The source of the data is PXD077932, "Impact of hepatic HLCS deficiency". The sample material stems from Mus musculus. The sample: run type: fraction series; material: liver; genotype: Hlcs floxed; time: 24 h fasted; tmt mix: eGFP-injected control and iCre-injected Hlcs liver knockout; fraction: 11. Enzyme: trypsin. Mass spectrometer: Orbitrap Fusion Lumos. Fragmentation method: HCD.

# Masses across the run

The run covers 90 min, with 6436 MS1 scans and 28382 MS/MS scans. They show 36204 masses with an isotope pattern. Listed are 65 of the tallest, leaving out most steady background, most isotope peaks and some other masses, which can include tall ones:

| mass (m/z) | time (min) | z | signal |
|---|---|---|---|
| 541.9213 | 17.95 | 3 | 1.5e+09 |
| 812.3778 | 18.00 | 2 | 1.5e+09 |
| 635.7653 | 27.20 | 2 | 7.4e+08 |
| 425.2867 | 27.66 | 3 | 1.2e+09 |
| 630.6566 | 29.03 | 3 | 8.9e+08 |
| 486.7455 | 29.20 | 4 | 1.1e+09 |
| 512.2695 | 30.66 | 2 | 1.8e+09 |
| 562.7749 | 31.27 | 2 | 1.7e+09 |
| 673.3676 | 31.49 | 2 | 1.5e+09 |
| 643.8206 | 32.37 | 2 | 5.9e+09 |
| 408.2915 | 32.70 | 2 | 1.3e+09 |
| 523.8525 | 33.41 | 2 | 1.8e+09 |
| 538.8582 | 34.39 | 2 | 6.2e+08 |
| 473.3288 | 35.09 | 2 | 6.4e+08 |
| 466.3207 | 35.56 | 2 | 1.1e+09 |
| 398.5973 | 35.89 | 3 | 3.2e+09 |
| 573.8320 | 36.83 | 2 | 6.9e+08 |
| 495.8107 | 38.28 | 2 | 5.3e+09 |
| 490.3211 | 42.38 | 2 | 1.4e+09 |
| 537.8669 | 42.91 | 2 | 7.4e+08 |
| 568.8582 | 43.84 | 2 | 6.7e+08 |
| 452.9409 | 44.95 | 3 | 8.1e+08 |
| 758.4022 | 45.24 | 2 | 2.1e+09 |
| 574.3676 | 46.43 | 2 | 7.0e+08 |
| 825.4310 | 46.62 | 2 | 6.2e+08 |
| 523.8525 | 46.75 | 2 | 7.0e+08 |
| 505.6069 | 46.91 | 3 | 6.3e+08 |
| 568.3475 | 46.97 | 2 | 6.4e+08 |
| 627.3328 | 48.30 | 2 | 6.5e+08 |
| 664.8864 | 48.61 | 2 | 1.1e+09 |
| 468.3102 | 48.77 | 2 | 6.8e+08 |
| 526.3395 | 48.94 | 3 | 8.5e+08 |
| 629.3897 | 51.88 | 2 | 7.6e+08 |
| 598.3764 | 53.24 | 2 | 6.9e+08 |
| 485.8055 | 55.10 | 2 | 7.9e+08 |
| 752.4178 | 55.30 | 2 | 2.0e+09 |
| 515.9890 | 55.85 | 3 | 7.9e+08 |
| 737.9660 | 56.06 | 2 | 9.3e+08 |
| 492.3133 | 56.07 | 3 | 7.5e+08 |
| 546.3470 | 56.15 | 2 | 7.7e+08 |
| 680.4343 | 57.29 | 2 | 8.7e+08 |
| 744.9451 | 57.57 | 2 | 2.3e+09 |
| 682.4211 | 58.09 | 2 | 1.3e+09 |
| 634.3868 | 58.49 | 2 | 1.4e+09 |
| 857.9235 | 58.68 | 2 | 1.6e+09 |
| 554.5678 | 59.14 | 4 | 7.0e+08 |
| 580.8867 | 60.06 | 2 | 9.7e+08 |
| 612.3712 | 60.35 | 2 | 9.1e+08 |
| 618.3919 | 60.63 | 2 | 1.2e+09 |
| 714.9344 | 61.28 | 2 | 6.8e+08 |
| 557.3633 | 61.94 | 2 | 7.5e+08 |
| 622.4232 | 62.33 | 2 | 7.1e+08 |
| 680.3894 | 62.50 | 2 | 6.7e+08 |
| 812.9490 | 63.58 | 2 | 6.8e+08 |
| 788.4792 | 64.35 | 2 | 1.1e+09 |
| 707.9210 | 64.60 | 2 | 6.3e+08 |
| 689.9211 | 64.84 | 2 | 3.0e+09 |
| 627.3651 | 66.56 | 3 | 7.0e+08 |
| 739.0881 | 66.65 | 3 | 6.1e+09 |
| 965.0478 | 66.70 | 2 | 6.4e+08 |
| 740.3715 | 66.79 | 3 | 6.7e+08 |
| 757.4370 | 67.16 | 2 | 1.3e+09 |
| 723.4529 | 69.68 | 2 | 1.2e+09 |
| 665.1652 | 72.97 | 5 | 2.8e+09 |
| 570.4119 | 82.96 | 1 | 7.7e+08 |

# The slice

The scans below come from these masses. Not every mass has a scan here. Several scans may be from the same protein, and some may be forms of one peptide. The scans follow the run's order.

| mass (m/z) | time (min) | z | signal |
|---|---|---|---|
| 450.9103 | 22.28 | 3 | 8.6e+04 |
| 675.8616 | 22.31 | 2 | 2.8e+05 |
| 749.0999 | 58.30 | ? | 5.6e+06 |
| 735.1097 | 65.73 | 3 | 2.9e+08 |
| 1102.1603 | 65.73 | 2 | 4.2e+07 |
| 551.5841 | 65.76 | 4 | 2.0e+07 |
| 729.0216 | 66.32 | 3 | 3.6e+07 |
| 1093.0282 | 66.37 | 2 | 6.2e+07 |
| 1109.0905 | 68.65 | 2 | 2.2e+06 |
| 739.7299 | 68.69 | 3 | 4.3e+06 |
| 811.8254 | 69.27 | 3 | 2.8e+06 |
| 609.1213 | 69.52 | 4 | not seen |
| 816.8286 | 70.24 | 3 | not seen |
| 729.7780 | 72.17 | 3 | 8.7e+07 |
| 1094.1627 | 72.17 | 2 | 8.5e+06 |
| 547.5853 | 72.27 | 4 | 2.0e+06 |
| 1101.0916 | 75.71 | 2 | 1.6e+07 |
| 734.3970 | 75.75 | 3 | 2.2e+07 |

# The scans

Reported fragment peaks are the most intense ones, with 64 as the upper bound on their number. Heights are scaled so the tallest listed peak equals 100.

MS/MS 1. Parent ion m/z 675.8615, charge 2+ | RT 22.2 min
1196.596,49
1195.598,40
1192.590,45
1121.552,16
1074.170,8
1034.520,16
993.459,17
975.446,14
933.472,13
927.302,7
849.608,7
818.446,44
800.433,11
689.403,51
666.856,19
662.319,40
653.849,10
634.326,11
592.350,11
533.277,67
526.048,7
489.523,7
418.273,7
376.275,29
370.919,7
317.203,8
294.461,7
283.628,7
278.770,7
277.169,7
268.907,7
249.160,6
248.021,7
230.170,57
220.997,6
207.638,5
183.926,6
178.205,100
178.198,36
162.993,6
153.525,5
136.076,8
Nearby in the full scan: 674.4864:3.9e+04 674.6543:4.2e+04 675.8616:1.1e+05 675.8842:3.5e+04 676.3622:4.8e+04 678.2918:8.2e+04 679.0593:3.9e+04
Best hit: (tmt)-STDEPSEK(tmt) (prob. 0.99)
Peak assignments: b3 at 533.277 | tag ion at 230.170 | y4 at 689.403 | y5 at 818.446 | b4 at 662.319 | y1 at 376.275 | precursor-H2O^2 at 666.856 | y7 at 1034.520 | b7 at 975.446 | y6 at 933.472 | y5-H2O at 800.433 | y3 at 592.350 | a4 at 634.326 | b1 at 317.203

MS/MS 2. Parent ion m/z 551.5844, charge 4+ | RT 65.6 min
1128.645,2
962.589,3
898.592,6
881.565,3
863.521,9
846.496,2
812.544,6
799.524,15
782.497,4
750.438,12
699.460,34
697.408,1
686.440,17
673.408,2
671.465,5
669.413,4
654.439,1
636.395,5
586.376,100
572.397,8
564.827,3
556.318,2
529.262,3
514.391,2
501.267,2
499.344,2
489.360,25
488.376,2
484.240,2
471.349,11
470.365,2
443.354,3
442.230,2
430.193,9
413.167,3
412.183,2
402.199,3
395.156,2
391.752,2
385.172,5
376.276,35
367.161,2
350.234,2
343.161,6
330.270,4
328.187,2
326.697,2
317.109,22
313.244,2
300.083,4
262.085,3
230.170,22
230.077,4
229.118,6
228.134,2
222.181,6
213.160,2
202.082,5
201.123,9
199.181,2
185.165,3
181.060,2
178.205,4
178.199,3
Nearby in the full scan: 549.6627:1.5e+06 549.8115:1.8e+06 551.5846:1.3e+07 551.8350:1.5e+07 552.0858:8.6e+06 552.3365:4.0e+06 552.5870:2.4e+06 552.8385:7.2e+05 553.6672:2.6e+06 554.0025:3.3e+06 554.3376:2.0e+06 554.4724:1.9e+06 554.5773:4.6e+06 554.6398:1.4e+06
Best hit: K(tmt)LDILSNDLVINM(ox)LK(tmt) (prob. 0.95)
Peak assignments: b3 at 586.376 | y1 at 376.276 | b4 at 699.460 | y2 at 489.360 | int(SND) at 317.109 | tag ion at 230.170 | y4-CH4SO at 686.440 | y5-CH4SO at 799.524 | y4 at 750.438 | b2 at 471.349 | int(LSND) at 430.193 | int(LS) at 201.123 | y5 at 863.521 | y3-CH4SO at 572.397 | int(NDL) at 343.161 | b5 at 812.544 | int(LD) at 229.118 | y6-CH4SO at 898.592 | y3 at 636.395 | int(SN) at 202.082 | a4 at 671.465 | int(ND) at 230.077 | a1 at 330.270 | int(NM(ox)) at 262.085 | a2 at 443.354 | y6 at 962.589 | b6-H2O at 881.565 | b8^2 at 564.827 | int(LV-CO) at 185.165 | y5-NH3 at 846.496 | b8 at 1128.645 | b8-NH3^2 at 556.318 | int(IN) at 228.134 | int(LV) at 213.160 | int(DLV) at 328.187 | int(NDLV) at 442.230 | b4^2 at 350.234

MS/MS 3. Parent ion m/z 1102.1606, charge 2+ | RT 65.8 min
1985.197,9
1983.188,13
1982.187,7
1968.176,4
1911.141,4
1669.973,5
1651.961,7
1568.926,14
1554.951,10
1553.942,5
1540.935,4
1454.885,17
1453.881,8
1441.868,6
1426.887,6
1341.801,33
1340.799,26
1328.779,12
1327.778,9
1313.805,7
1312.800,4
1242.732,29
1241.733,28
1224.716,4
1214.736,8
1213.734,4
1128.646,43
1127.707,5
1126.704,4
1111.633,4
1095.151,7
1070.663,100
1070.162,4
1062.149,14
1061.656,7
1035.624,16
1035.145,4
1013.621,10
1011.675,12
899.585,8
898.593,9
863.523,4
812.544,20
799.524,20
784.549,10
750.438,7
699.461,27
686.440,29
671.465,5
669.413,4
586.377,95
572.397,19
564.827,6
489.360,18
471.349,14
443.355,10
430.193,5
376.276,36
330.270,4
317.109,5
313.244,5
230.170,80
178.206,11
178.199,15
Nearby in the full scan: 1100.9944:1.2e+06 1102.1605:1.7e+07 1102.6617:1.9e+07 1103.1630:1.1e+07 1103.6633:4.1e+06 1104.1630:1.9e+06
Same neutral mass as scan 2, in a different charge state and at about the same time. Shared peaks include that scan's b4, b5, b8, b8^2, y1, y2, y4 and y5.
Best hit: K(tmt)LDILSNDLVINM(ox)LK(tmt) (prob. 0.85); or (tmt)-KLDILSNDLVINM(ox)LK(tmt) (prob. 0.15)
These differ only in where the modification sits.
Peak assignments for the leading candidate: b3 at 586.377 | tag ion at 230.170 | b8 at 1128.646 | y1 at 376.276 | b10 iso1 at 1341.801 | y4-CH4SO at 686.440 | b9 iso1 at 1242.732 | b9 at 1241.733 | b4 at 699.461 | b10 at 1340.799 | b5 at 812.544 | y5-CH4SO at 799.524 | y3-CH4SO at 572.397 | y2 at 489.360 | b2 at 471.349 | y7-CH4SO at 1011.675 | y10-CH4SO iso1 at 1328.779 | a2 at 443.355 | b7 at 1013.621 | a5 at 784.549 | y6-CH4SO at 898.593 | y10-CH4SO at 1327.778 | b11 at 1453.881 | b6 at 899.585 | y4 at 750.438 | b8^2 at 564.827 | a4 at 671.465 | int(SND) at 317.109 | int(LSND) at 430.193 | y8-CH4SO iso1 at 1127.707 | y12-CH4SO at 1553.942 | y5 at 863.523 | a1 at 330.270 | a10 at 1312.800 | a9 at 1213.734 | precursor-CH4SO^2 at 1070.162 | y8-CH4SO at 1126.704

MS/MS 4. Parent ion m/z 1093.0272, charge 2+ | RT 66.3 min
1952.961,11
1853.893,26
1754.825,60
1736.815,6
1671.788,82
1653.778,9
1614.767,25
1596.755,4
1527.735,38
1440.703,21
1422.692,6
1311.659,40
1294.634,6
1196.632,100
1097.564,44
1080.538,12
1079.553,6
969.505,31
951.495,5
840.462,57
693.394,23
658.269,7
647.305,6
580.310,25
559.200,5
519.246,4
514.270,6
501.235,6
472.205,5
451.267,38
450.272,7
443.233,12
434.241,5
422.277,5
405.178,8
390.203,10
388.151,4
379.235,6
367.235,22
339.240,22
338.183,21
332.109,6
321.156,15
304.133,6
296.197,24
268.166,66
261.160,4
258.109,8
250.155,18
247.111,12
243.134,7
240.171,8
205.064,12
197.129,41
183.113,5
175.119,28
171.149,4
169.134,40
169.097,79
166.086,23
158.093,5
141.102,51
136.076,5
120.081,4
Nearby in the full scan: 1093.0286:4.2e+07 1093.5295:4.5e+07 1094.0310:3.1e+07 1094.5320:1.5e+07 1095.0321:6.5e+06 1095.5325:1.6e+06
Best hit: APVVM(ox)GSSEDVQEFLEIYR (prob. 0.99)
Peak assignments: y9 at 1196.632 | y14 at 1671.788 | b2 at 169.097 | b3 at 268.166 | y15-CH4SO at 1754.825 | y6 at 840.462 | a2 at 141.102 | y8 at 1097.564 | int(PV) at 197.129 | int(PV-CO) at 169.134 | y10 at 1311.659 | y12 at 1527.735 | y3 at 451.267 | y7 at 969.505 | y1 at 175.119 | y16-CH4SO at 1853.893 | y13 at 1614.767 | y4 at 580.310 | int(PVV) at 296.197 | y5 at 693.394 | a4 at 339.240 | b4 at 367.235 | y2 at 338.183 | y11 at 1440.703 | b3-H2O at 250.155 | y2-NH3 at 321.156 | int(M(ox)G) at 205.064 | int(VM(ox)) at 247.111 | y8-NH3 at 1080.538 | int(PVVM(ox)) at 443.233 | y17-CH4SO at 1952.961 | int(EFL) at 390.203 | y14-H2O at 1653.778 | int(QE) at 258.109 | int(QEF) at 405.178 | a3 at 240.171 | b5-CH4SO at 450.272 | int(LE) at 243.134 | y8-H2O at 1079.553 | y10-NH3 at 1294.634 | int(SED) at 332.109 | y11-H2O at 1422.692 | b5 at 514.270 | int(VM(ox)G) at 304.133 | y7-H2O at 951.495 | y3-NH3 at 434.241 | int(EDVQ) at 472.205 | y1-NH3 at 158.093 | Imm-Y at 136.076 | int(EFLE) at 519.246 | int(FL) at 261.160 | y13-H2O at 1596.755 | Imm-F at 120.081

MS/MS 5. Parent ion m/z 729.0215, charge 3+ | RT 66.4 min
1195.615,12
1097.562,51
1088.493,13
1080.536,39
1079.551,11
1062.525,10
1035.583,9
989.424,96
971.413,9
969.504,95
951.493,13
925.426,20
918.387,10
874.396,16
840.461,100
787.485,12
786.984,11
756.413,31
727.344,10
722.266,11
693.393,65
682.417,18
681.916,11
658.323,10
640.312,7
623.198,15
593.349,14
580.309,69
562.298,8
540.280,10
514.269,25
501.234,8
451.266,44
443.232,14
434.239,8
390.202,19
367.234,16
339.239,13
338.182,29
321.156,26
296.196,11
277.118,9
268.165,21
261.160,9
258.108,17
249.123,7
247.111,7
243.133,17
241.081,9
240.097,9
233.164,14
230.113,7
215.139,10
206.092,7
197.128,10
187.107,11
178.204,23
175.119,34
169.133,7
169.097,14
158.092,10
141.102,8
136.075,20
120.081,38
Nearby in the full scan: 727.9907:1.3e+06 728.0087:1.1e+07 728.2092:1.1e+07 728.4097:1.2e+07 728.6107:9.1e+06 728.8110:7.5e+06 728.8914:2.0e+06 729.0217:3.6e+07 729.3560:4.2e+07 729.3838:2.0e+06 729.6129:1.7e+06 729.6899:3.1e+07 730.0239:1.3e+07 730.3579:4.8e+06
The same neutral mass as scan 4, in a different charge state and at about the same time. Recurring here: that scan's y1, y2, y3, y4, y5, y6, y7 and y8.
Best hit: APVVM(ox)GSSEDVQEFLEIYR (prob. 0.99)
Peak assignments: y6 at 840.461 | b10 at 989.424 | y7 at 969.504 | y4 at 580.309 | y5 at 693.393 | y8 at 1097.562 | y3 at 451.266 | y8-NH3 at 1080.536 | Imm-F at 120.081 | y1 at 175.119 | y2 at 338.182 | y2-NH3 at 321.156 | b5 at 514.269 | b3 at 268.165 | b10-CH4SO at 925.426 | Imm-Y at 136.075 | int(EFL) at 390.202 | int(QE) at 258.108 | int(LE) at 243.133 | b4 at 367.234 | b9 at 874.396 | b2 at 169.097 | int(PVVM(ox)) at 443.232 | int(FL-CO) at 233.164 | b11 at 1088.493 | y7-H2O at 951.493 | a4 at 339.239 | int(PVV) at 296.196 | y8-H2O at 1079.551 | b7 at 658.323 | y1-NH3 at 158.092 | y8-H2O^2 at 540.280 | int(PV) at 197.128 | b8-H2O at 727.344 | int(LE-CO) at 215.139 | int(EF) at 277.118 | int(FL) at 261.160 | b10-H2O at 971.413 | int(QE-H2O) at 240.097 | y3-NH3 at 434.239 | a2 at 141.102 | y4-H2O at 562.298 | int(PV-CO) at 169.133 | int(VM(ox)) at 247.111 | int(EF-CO) at 249.123 | b7-H2O at 640.312 | int(QE-CO) at 230.113

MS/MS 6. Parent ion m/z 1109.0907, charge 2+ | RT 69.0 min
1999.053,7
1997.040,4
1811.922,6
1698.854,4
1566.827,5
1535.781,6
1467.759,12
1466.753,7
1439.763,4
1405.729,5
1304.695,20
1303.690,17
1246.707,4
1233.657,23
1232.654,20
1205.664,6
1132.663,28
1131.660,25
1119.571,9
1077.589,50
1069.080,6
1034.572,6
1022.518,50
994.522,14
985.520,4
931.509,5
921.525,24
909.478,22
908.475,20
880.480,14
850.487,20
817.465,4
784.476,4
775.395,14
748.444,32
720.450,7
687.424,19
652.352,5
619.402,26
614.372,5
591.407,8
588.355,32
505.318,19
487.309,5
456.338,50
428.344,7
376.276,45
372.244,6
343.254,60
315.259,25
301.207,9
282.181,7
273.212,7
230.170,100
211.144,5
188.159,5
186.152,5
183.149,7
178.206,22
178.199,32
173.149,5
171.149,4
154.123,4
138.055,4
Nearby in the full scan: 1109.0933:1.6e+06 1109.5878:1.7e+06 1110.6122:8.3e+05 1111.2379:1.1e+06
Best hit: (tmt)-LLYEC(cam)NPIAYVM(ox)EK(tmt) (prob. 0.99)
Peak assignments: tag ion at 230.170 | b1 at 343.254 | b2 at 456.338 | b6 at 1022.518 | y1 at 376.276 | y3-CH4SO at 588.355 | b4 at 748.444 | y8-CH4SO iso1 at 1132.663 | b3 at 619.402 | a1 at 315.259 | y8-CH4SO at 1131.660 | y6-CH4SO at 921.525 | b8 iso1 at 1233.657 | b5 iso1 at 909.478 | b5 at 908.475 | b9 iso1 at 1304.695 | b8 at 1232.654 | y5-CH4SO at 850.487 | y4-CH4SO at 687.424 | y2 at 505.318 | b9 at 1303.690 | a6 at 994.522 | a5 at 880.480 | b10 iso1 at 1467.759 | b7 at 1119.571 | a3 at 591.407 | a4 at 720.450 | b10 at 1466.753 | a2 at 428.344 | int(PIA) at 282.181 | y3 at 652.352 | y2-H2O at 487.309 | y10-CH4SO at 1405.729 | y6 at 985.520

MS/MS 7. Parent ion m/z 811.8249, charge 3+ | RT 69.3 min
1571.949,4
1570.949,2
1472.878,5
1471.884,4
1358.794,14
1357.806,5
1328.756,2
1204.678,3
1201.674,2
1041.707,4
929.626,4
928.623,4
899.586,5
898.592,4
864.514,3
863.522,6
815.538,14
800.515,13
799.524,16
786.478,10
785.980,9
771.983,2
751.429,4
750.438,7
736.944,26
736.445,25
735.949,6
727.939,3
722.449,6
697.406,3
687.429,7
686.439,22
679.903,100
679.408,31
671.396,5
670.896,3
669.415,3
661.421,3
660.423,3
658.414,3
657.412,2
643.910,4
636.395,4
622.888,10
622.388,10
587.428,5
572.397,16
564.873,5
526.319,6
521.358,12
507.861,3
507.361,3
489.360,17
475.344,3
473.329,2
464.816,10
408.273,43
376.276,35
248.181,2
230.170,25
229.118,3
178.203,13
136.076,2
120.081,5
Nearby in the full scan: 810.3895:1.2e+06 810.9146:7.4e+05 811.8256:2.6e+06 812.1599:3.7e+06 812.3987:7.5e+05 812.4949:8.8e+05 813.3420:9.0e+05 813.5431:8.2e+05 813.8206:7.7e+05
Relative to scan 2, the neutral mass is about 230.14 Da heavier. The peaks in common include that scan's y1, y2, y3, y4 and y5. Shifted by that mass, divided by the ion's charge: scan 2's b8 to 1358.794, b8^2 to 679.903.
Best hit: (tmt)-K(tmt)LDILSN(deam)DLVINM(ox)LK(tmt) (prob. 0.99)
Peak assignments: b8^2 at 679.903 | b3^2 at 408.273 | y1 at 376.276 | b9^2 iso1 at 736.944 | b9^2 at 736.445 | tag ion at 230.170 | y4-CH4SO at 686.439 | y2 at 489.360 | y3-CH4SO at 572.397 | y5-CH4SO at 799.524 | b8 at 1358.794 | b3 at 815.538 | b5^2 at 521.358 | b7^2 iso1 at 622.888 | b4^2 at 464.816 | b7^2 at 622.388 | b10^2 iso1 at 786.478 | b10^2 at 785.980 | y4 at 750.438 | y5 at 863.522 | b9 iso1 at 1472.878 | b1 at 587.428 | b8-H2O^2 iso1 at 671.396 | b6^2 at 564.873 | y3 at 636.395 | b4 iso1 at 929.626 | b5 at 1041.707 | b9 at 1471.884 | y6-CH4SO at 898.592 | b4 at 928.623 | b10 iso1 at 1571.949 | b8-H2O^2 at 670.896 | int(LD) at 229.118 | y10-CH4SO at 1328.756 | b10 at 1570.949

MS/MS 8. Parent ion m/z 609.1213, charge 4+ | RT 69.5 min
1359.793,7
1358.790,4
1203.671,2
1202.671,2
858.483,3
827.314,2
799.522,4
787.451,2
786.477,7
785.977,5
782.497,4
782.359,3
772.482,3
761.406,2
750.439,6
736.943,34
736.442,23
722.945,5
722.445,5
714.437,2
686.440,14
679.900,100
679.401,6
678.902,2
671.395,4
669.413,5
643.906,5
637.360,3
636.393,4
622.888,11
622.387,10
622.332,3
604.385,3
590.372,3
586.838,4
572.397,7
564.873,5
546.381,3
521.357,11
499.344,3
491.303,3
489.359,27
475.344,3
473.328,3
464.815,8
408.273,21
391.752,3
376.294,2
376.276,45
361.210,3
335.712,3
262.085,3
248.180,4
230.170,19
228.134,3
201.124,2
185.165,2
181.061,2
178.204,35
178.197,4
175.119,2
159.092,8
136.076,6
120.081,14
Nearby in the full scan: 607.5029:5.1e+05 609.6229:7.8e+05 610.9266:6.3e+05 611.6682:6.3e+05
The same neutral mass as scan 7, in a different charge state and at about the same time. Recurring here: scan 7's b8, b8^2, b9^2, b10^2, y1, y2, y3 and y4.
Best hit: (tmt)-K(tmt)LDILSN(deam)DLVINM(ox)LK(tmt) (prob. 0.99)
Peak assignments: b8^2 at 679.900 | y1 at 376.276 | b9^2 iso1 at 736.943 | y2 at 489.359 | b9^2 at 736.442 | b3^2 at 408.273 | tag ion at 230.170 | y4-CH4SO at 686.440 | b5^2 at 521.357 | b7^2 iso1 at 622.888 | b7^2 at 622.387 | b4^2 at 464.815 | b10^2 iso1 at 786.477 | y3-CH4SO at 572.397 | y4 at 750.439 | b6^2 at 564.873 | b10^2 at 785.977 | b8 at 1358.790 | y5-CH4SO at 799.522 | y3 at 636.393 | int(IN) at 228.134 | int(NM(ox)) at 262.085 | y13-H2O^2 at 858.483 | int(LS) at 201.124

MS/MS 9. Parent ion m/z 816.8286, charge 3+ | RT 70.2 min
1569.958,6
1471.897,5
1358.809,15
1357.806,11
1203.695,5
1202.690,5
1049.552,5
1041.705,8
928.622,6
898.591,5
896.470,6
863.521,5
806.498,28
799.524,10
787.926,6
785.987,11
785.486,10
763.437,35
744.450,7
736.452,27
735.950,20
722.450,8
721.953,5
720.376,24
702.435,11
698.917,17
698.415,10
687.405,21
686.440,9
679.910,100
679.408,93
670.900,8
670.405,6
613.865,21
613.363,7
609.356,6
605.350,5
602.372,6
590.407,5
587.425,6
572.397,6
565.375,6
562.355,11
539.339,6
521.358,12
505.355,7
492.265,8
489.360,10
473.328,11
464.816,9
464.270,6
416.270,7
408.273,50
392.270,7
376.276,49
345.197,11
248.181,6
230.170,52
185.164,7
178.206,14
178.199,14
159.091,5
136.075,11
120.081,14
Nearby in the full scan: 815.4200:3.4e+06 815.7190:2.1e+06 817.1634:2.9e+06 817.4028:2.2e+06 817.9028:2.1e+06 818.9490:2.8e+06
Compared with scan 8, the neutral mass is about 15.01 Da heavier. Recurring here: scan 8's b3^2, b4^2, b5^2, y1 and y2.
Best hit: (tmt)-K(tmt)LDILSNDLVINM(diox)LK(tmt) (prob. 0.90)
Peak assignments: b8^2 iso1 at 679.910 | b8^2 at 679.408 | tag ion at 230.170 | b3^2 at 408.273 | y1 at 376.276 | b9^2 iso1 at 736.452 | b9^2 at 735.950 | b8 iso1 at 1358.809 | b5^2 at 521.358 | b10^2 iso1 at 785.987 | b8 at 1357.806 | y2 at 489.360 | b10^2 at 785.486 | b4^2 at 464.816 | b5 at 1041.705 | b8-NH3^2 at 670.900 | b4 at 928.622 | b10 at 1569.958 | b1 at 587.425 | b8-H2O^2 at 670.405

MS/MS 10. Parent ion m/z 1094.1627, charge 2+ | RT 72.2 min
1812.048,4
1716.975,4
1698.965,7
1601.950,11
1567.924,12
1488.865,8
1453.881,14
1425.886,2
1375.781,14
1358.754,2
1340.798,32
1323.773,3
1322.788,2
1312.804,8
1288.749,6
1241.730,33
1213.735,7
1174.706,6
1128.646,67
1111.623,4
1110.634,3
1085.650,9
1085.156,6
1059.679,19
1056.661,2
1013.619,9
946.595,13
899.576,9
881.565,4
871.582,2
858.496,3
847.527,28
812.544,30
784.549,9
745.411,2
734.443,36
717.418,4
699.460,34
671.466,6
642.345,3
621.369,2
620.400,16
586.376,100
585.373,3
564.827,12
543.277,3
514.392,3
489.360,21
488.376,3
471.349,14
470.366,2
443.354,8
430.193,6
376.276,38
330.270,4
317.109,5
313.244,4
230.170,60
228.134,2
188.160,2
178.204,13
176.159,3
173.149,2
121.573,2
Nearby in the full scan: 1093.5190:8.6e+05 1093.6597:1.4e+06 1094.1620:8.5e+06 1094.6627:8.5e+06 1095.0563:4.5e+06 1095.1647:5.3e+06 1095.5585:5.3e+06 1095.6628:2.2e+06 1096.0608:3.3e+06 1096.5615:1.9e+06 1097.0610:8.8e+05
Compared with scan 3, the neutral mass is about 16.00 Da lighter. Shared peaks include scan 3's b7, b8, b8^2, b9, b10, b11, y1 and y2. Moved by the same mass: scan 3's y4 to 734.443, y5 to 847.527.
Best hit: K(tmt)LDILSNDLVINMLK(tmt) (prob. 0.90); or (tmt)-KLDILSNDLVINMLK(tmt) (prob. 0.10)
These differ only in where the modification sits.
Peak assignments for the leading candidate: b3 at 586.376 | b8 at 1128.646 | tag ion at 230.170 | y1 at 376.276 | y4 at 734.443 | b4 at 699.460 | b9 at 1241.730 | b10 at 1340.798 | b5 at 812.544 | y5 at 847.527 | y2 at 489.360 | y7 at 1059.679 | y3 at 620.400 | b2 at 471.349 | y10 at 1375.781 | b11 at 1453.881 | y6 at 946.595 | b12 at 1567.924 | b8^2 at 564.827 | y12 at 1601.950 | b7 at 1013.619 | b6 at 899.576 | a5 at 784.549 | precursor-NH3^2 at 1085.650 | y11 at 1488.865 | a10 at 1312.804 | a2 at 443.354 | a9 at 1213.735 | b13 at 1698.965 | y8 at 1174.706 | y9 at 1288.749 | a4 at 671.466 | int(LSND) at 430.193 | precursor-H2O^2 at 1085.156 | int(SND) at 317.109 | b8-NH3 at 1111.623 | y13 at 1716.975 | b6-H2O at 881.565 | y4-NH3 at 717.418 | b14 at 1812.048 | a1 at 330.270 | b8-H2O at 1110.634 | b10-NH3 at 1323.773 | a11 at 1425.886 | b9^2 at 621.369 | a6 at 871.582 | int(IN) at 228.134 | b10-H2O at 1322.788 | y10-NH3 at 1358.754

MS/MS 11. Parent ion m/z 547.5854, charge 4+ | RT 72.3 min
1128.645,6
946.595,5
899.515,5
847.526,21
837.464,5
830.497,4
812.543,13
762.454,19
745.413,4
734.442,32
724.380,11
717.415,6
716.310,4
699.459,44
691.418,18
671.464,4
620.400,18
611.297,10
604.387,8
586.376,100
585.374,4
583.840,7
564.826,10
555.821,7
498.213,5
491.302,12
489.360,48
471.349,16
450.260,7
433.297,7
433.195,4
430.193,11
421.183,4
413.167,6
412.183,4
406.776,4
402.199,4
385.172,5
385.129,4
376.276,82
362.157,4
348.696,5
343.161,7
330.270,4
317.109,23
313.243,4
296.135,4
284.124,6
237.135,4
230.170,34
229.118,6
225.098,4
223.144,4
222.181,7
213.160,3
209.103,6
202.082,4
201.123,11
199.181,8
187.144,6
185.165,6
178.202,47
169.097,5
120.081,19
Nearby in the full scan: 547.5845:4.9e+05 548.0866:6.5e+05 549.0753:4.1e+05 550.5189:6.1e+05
Same neutral mass as scan 10, at another charge and at about the same time. The peaks in common include that scan's b8, b8^2, y1, y2, y3, y4, y5 and y6.
Best hit: K(tmt)LDILSNDLVINMLK(tmt) (prob. 0.95)
Peak assignments: b3 at 586.376 | y1 at 376.276 | y2 at 489.360 | b4 at 699.459 | tag ion at 230.170 | y4 at 734.442 | int(SND) at 317.109 | y5 at 847.526 | y3 at 620.400 | b2 at 471.349 | b5 at 812.543 | int(LS) at 201.123 | int(LSND) at 430.193 | b8^2 at 564.826 | b8-H2O^2 at 555.821 | int(NDL) at 343.161 | y4-NH3 at 717.415 | b8 at 1128.645 | int(LD) at 229.118 | int(LV-CO) at 185.165 | y6 at 946.595 | a4 at 671.464 | y5-NH3 at 830.497 | a1 at 330.270 | int(SN) at 202.082 | b5^2 at 406.776 | int(LV) at 213.160

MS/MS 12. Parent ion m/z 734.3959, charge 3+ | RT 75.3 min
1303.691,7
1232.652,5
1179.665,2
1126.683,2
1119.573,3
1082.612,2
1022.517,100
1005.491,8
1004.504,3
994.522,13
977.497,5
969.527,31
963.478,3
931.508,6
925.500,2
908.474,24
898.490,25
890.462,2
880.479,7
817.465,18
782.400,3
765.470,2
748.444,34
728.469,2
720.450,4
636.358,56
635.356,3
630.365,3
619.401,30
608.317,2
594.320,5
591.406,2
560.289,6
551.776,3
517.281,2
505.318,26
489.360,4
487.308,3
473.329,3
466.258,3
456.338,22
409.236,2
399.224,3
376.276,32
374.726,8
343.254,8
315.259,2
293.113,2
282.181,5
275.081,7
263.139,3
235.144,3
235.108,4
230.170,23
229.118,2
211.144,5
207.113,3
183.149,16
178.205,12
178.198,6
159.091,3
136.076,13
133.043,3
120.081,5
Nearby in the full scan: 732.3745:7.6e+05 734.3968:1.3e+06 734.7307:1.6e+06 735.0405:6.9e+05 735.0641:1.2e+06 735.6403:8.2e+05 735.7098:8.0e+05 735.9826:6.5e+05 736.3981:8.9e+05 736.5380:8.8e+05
Compared with scan 6, the neutral mass is about 16.00 Da lighter. Shared peaks include that scan's b4, b5, b6, b7, b8, b9, y1 and y2. Shifted by that mass: that scan's y3 to 636.358, y6 to 969.527.
Best hit: (tmt)-LLYEC(cam)NPIAYVMEK(tmt) (prob. 0.99)
Peak assignments: b6 at 1022.517 | y3 at 636.358 | b4 at 748.444 | y1 at 376.276 | y6 at 969.527 | b3 at 619.401 | y2 at 505.318 | y5 at 898.490 | b5 at 908.474 | tag ion at 230.170 | b2 at 456.338 | int(PI-CO) at 183.149 | a6 at 994.522 | Imm-Y at 136.076 | b1 at 343.254 | b6-NH3 at 1005.491 | y5-H2O at 880.479 | int(C(cam)N) at 275.081 | b9 at 1303.691 | int(PIA) at 282.181 | b8 at 1232.652 | int(PI) at 211.144 | a4 at 720.450 | int(AY) at 235.108 | y2-H2O at 487.308 | int(AY-CO) at 207.113 | b6-H2O at 1004.504 | Imm-C(cam) at 133.043 | int(YV-CO) at 235.144 | b7 at 1119.573 | int(YV) at 263.139 | a1 at 315.259 | b5-H2O at 890.462 | y8 at 1179.665 | a3 at 591.406 | int(YE) at 293.113 | y7 at 1082.612

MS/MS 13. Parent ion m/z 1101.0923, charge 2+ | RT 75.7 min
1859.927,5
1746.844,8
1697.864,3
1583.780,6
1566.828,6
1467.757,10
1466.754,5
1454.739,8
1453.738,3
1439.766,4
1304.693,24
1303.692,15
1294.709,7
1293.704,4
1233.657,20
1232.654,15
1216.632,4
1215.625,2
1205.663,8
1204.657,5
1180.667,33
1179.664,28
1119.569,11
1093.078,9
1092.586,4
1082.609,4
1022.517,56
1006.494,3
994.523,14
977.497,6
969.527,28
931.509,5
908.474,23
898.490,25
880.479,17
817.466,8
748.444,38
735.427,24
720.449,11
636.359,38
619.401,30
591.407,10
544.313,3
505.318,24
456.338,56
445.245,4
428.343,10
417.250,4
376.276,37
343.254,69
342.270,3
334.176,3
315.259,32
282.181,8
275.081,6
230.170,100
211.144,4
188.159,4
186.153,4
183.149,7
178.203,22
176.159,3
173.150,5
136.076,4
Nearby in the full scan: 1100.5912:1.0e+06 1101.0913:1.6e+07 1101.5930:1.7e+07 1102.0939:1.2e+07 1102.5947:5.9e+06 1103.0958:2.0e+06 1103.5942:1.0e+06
The same neutral mass as scan 12, in a different charge state and at about the same time. Shared peaks include that scan's b9, y1, y2, y3, y5, y6, y7 and y8.
Best hit: (tmt)-LLYEC(cam)NPIAYVMEK(tmt) (prob. 0.99)
Peak assignments: tag ion at 230.170 | b1 at 343.254 | b2 at 456.338 | b6 at 1022.517 | y3 at 636.359 | b4 at 748.444 | y1 at 376.276 | y8 iso1 at 1180.667 | a1 at 315.259 | b3 at 619.401 | y6 at 969.527 | y8 at 1179.664 | y5 at 898.490 | y2 at 505.318 | y4 at 735.427 | b5 at 908.474 | b8 iso1 at 1233.657 | y5-H2O at 880.479 | b9 at 1303.692 | b8 at 1232.654 | a6 at 994.523 | b7 at 1119.569 | a4 at 720.449 | a2 at 428.343 | a3 at 591.407 | precursor-NH3^2 iso1 at 1093.078 | int(PIA) at 282.181 | int(PI-CO) at 183.149 | int(C(cam)N) at 275.081 | a8 at 1204.657 | b10 at 1466.754 | int(PIAY) at 445.245 | y9 at 1293.704 | Imm-Y at 136.076 | int(PI) at 211.144 | precursor-NH3^2 at 1092.586 | y7 at 1082.609 | y10 at 1453.738 | int(PIAYV) at 544.313 | int(AYV) at 334.176 | b8-NH3 at 1215.625

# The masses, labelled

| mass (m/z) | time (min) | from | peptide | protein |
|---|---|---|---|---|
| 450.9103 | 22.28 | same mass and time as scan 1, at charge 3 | (tmt)-STDEPSEK(tmt) | Fbp1 |
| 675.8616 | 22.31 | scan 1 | (tmt)-STDEPSEK(tmt) | Fbp1 |
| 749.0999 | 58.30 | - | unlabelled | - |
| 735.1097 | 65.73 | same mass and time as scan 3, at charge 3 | K(tmt)LDILSNDLVINM(ox)LK(tmt) (site uncertain) | Fbp1 |
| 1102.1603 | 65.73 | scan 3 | K(tmt)LDILSNDLVINM(ox)LK(tmt) (site uncertain) | Fbp1 |
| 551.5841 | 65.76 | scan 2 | K(tmt)LDILSNDLVINM(ox)LK(tmt) | Fbp1 |
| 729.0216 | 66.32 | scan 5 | APVVM(ox)GSSEDVQEFLEIYR | Fbp1 |
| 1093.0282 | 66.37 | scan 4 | APVVM(ox)GSSEDVQEFLEIYR | Fbp1 |
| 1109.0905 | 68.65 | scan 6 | (tmt)-LLYEC(cam)NPIAYVM(ox)EK(tmt) | Fbp1 |
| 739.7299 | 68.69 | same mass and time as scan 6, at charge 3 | (tmt)-LLYEC(cam)NPIAYVM(ox)EK(tmt) | Fbp1 |
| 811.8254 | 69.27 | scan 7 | (tmt)-K(tmt)LDILSN(deam)DLVINM(ox)LK(tmt) | Fbp1 |
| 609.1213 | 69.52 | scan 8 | (tmt)-K(tmt)LDILSN(deam)DLVINM(ox)LK(tmt) | Fbp1 |
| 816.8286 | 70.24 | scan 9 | (tmt)-K(tmt)LDILSNDLVINM(diox)LK(tmt) | Fbp1 |
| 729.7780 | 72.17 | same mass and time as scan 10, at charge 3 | K(tmt)LDILSNDLVINMLK(tmt) (site uncertain) | Fbp1 |
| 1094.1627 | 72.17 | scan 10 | K(tmt)LDILSNDLVINMLK(tmt) (site uncertain) | Fbp1 |
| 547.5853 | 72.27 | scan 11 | K(tmt)LDILSNDLVINMLK(tmt) | Fbp1 |
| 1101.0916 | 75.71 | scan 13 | (tmt)-LLYEC(cam)NPIAYVMEK(tmt) | Fbp1 |
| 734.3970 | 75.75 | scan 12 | (tmt)-LLYEC(cam)NPIAYVMEK(tmt) | Fbp1 |

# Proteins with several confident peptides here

- Scans 1, 2, 3, 4, 5, 6, 7, 8, 9, 10, 11, 12 and 13: 4 peptides of Fructose-1,6-bisphosphatase 1 (Fbp1, Q9QXD6). These scans cover residues 73-87, 144-151, 278-291 and 315-333 of its 338 residues.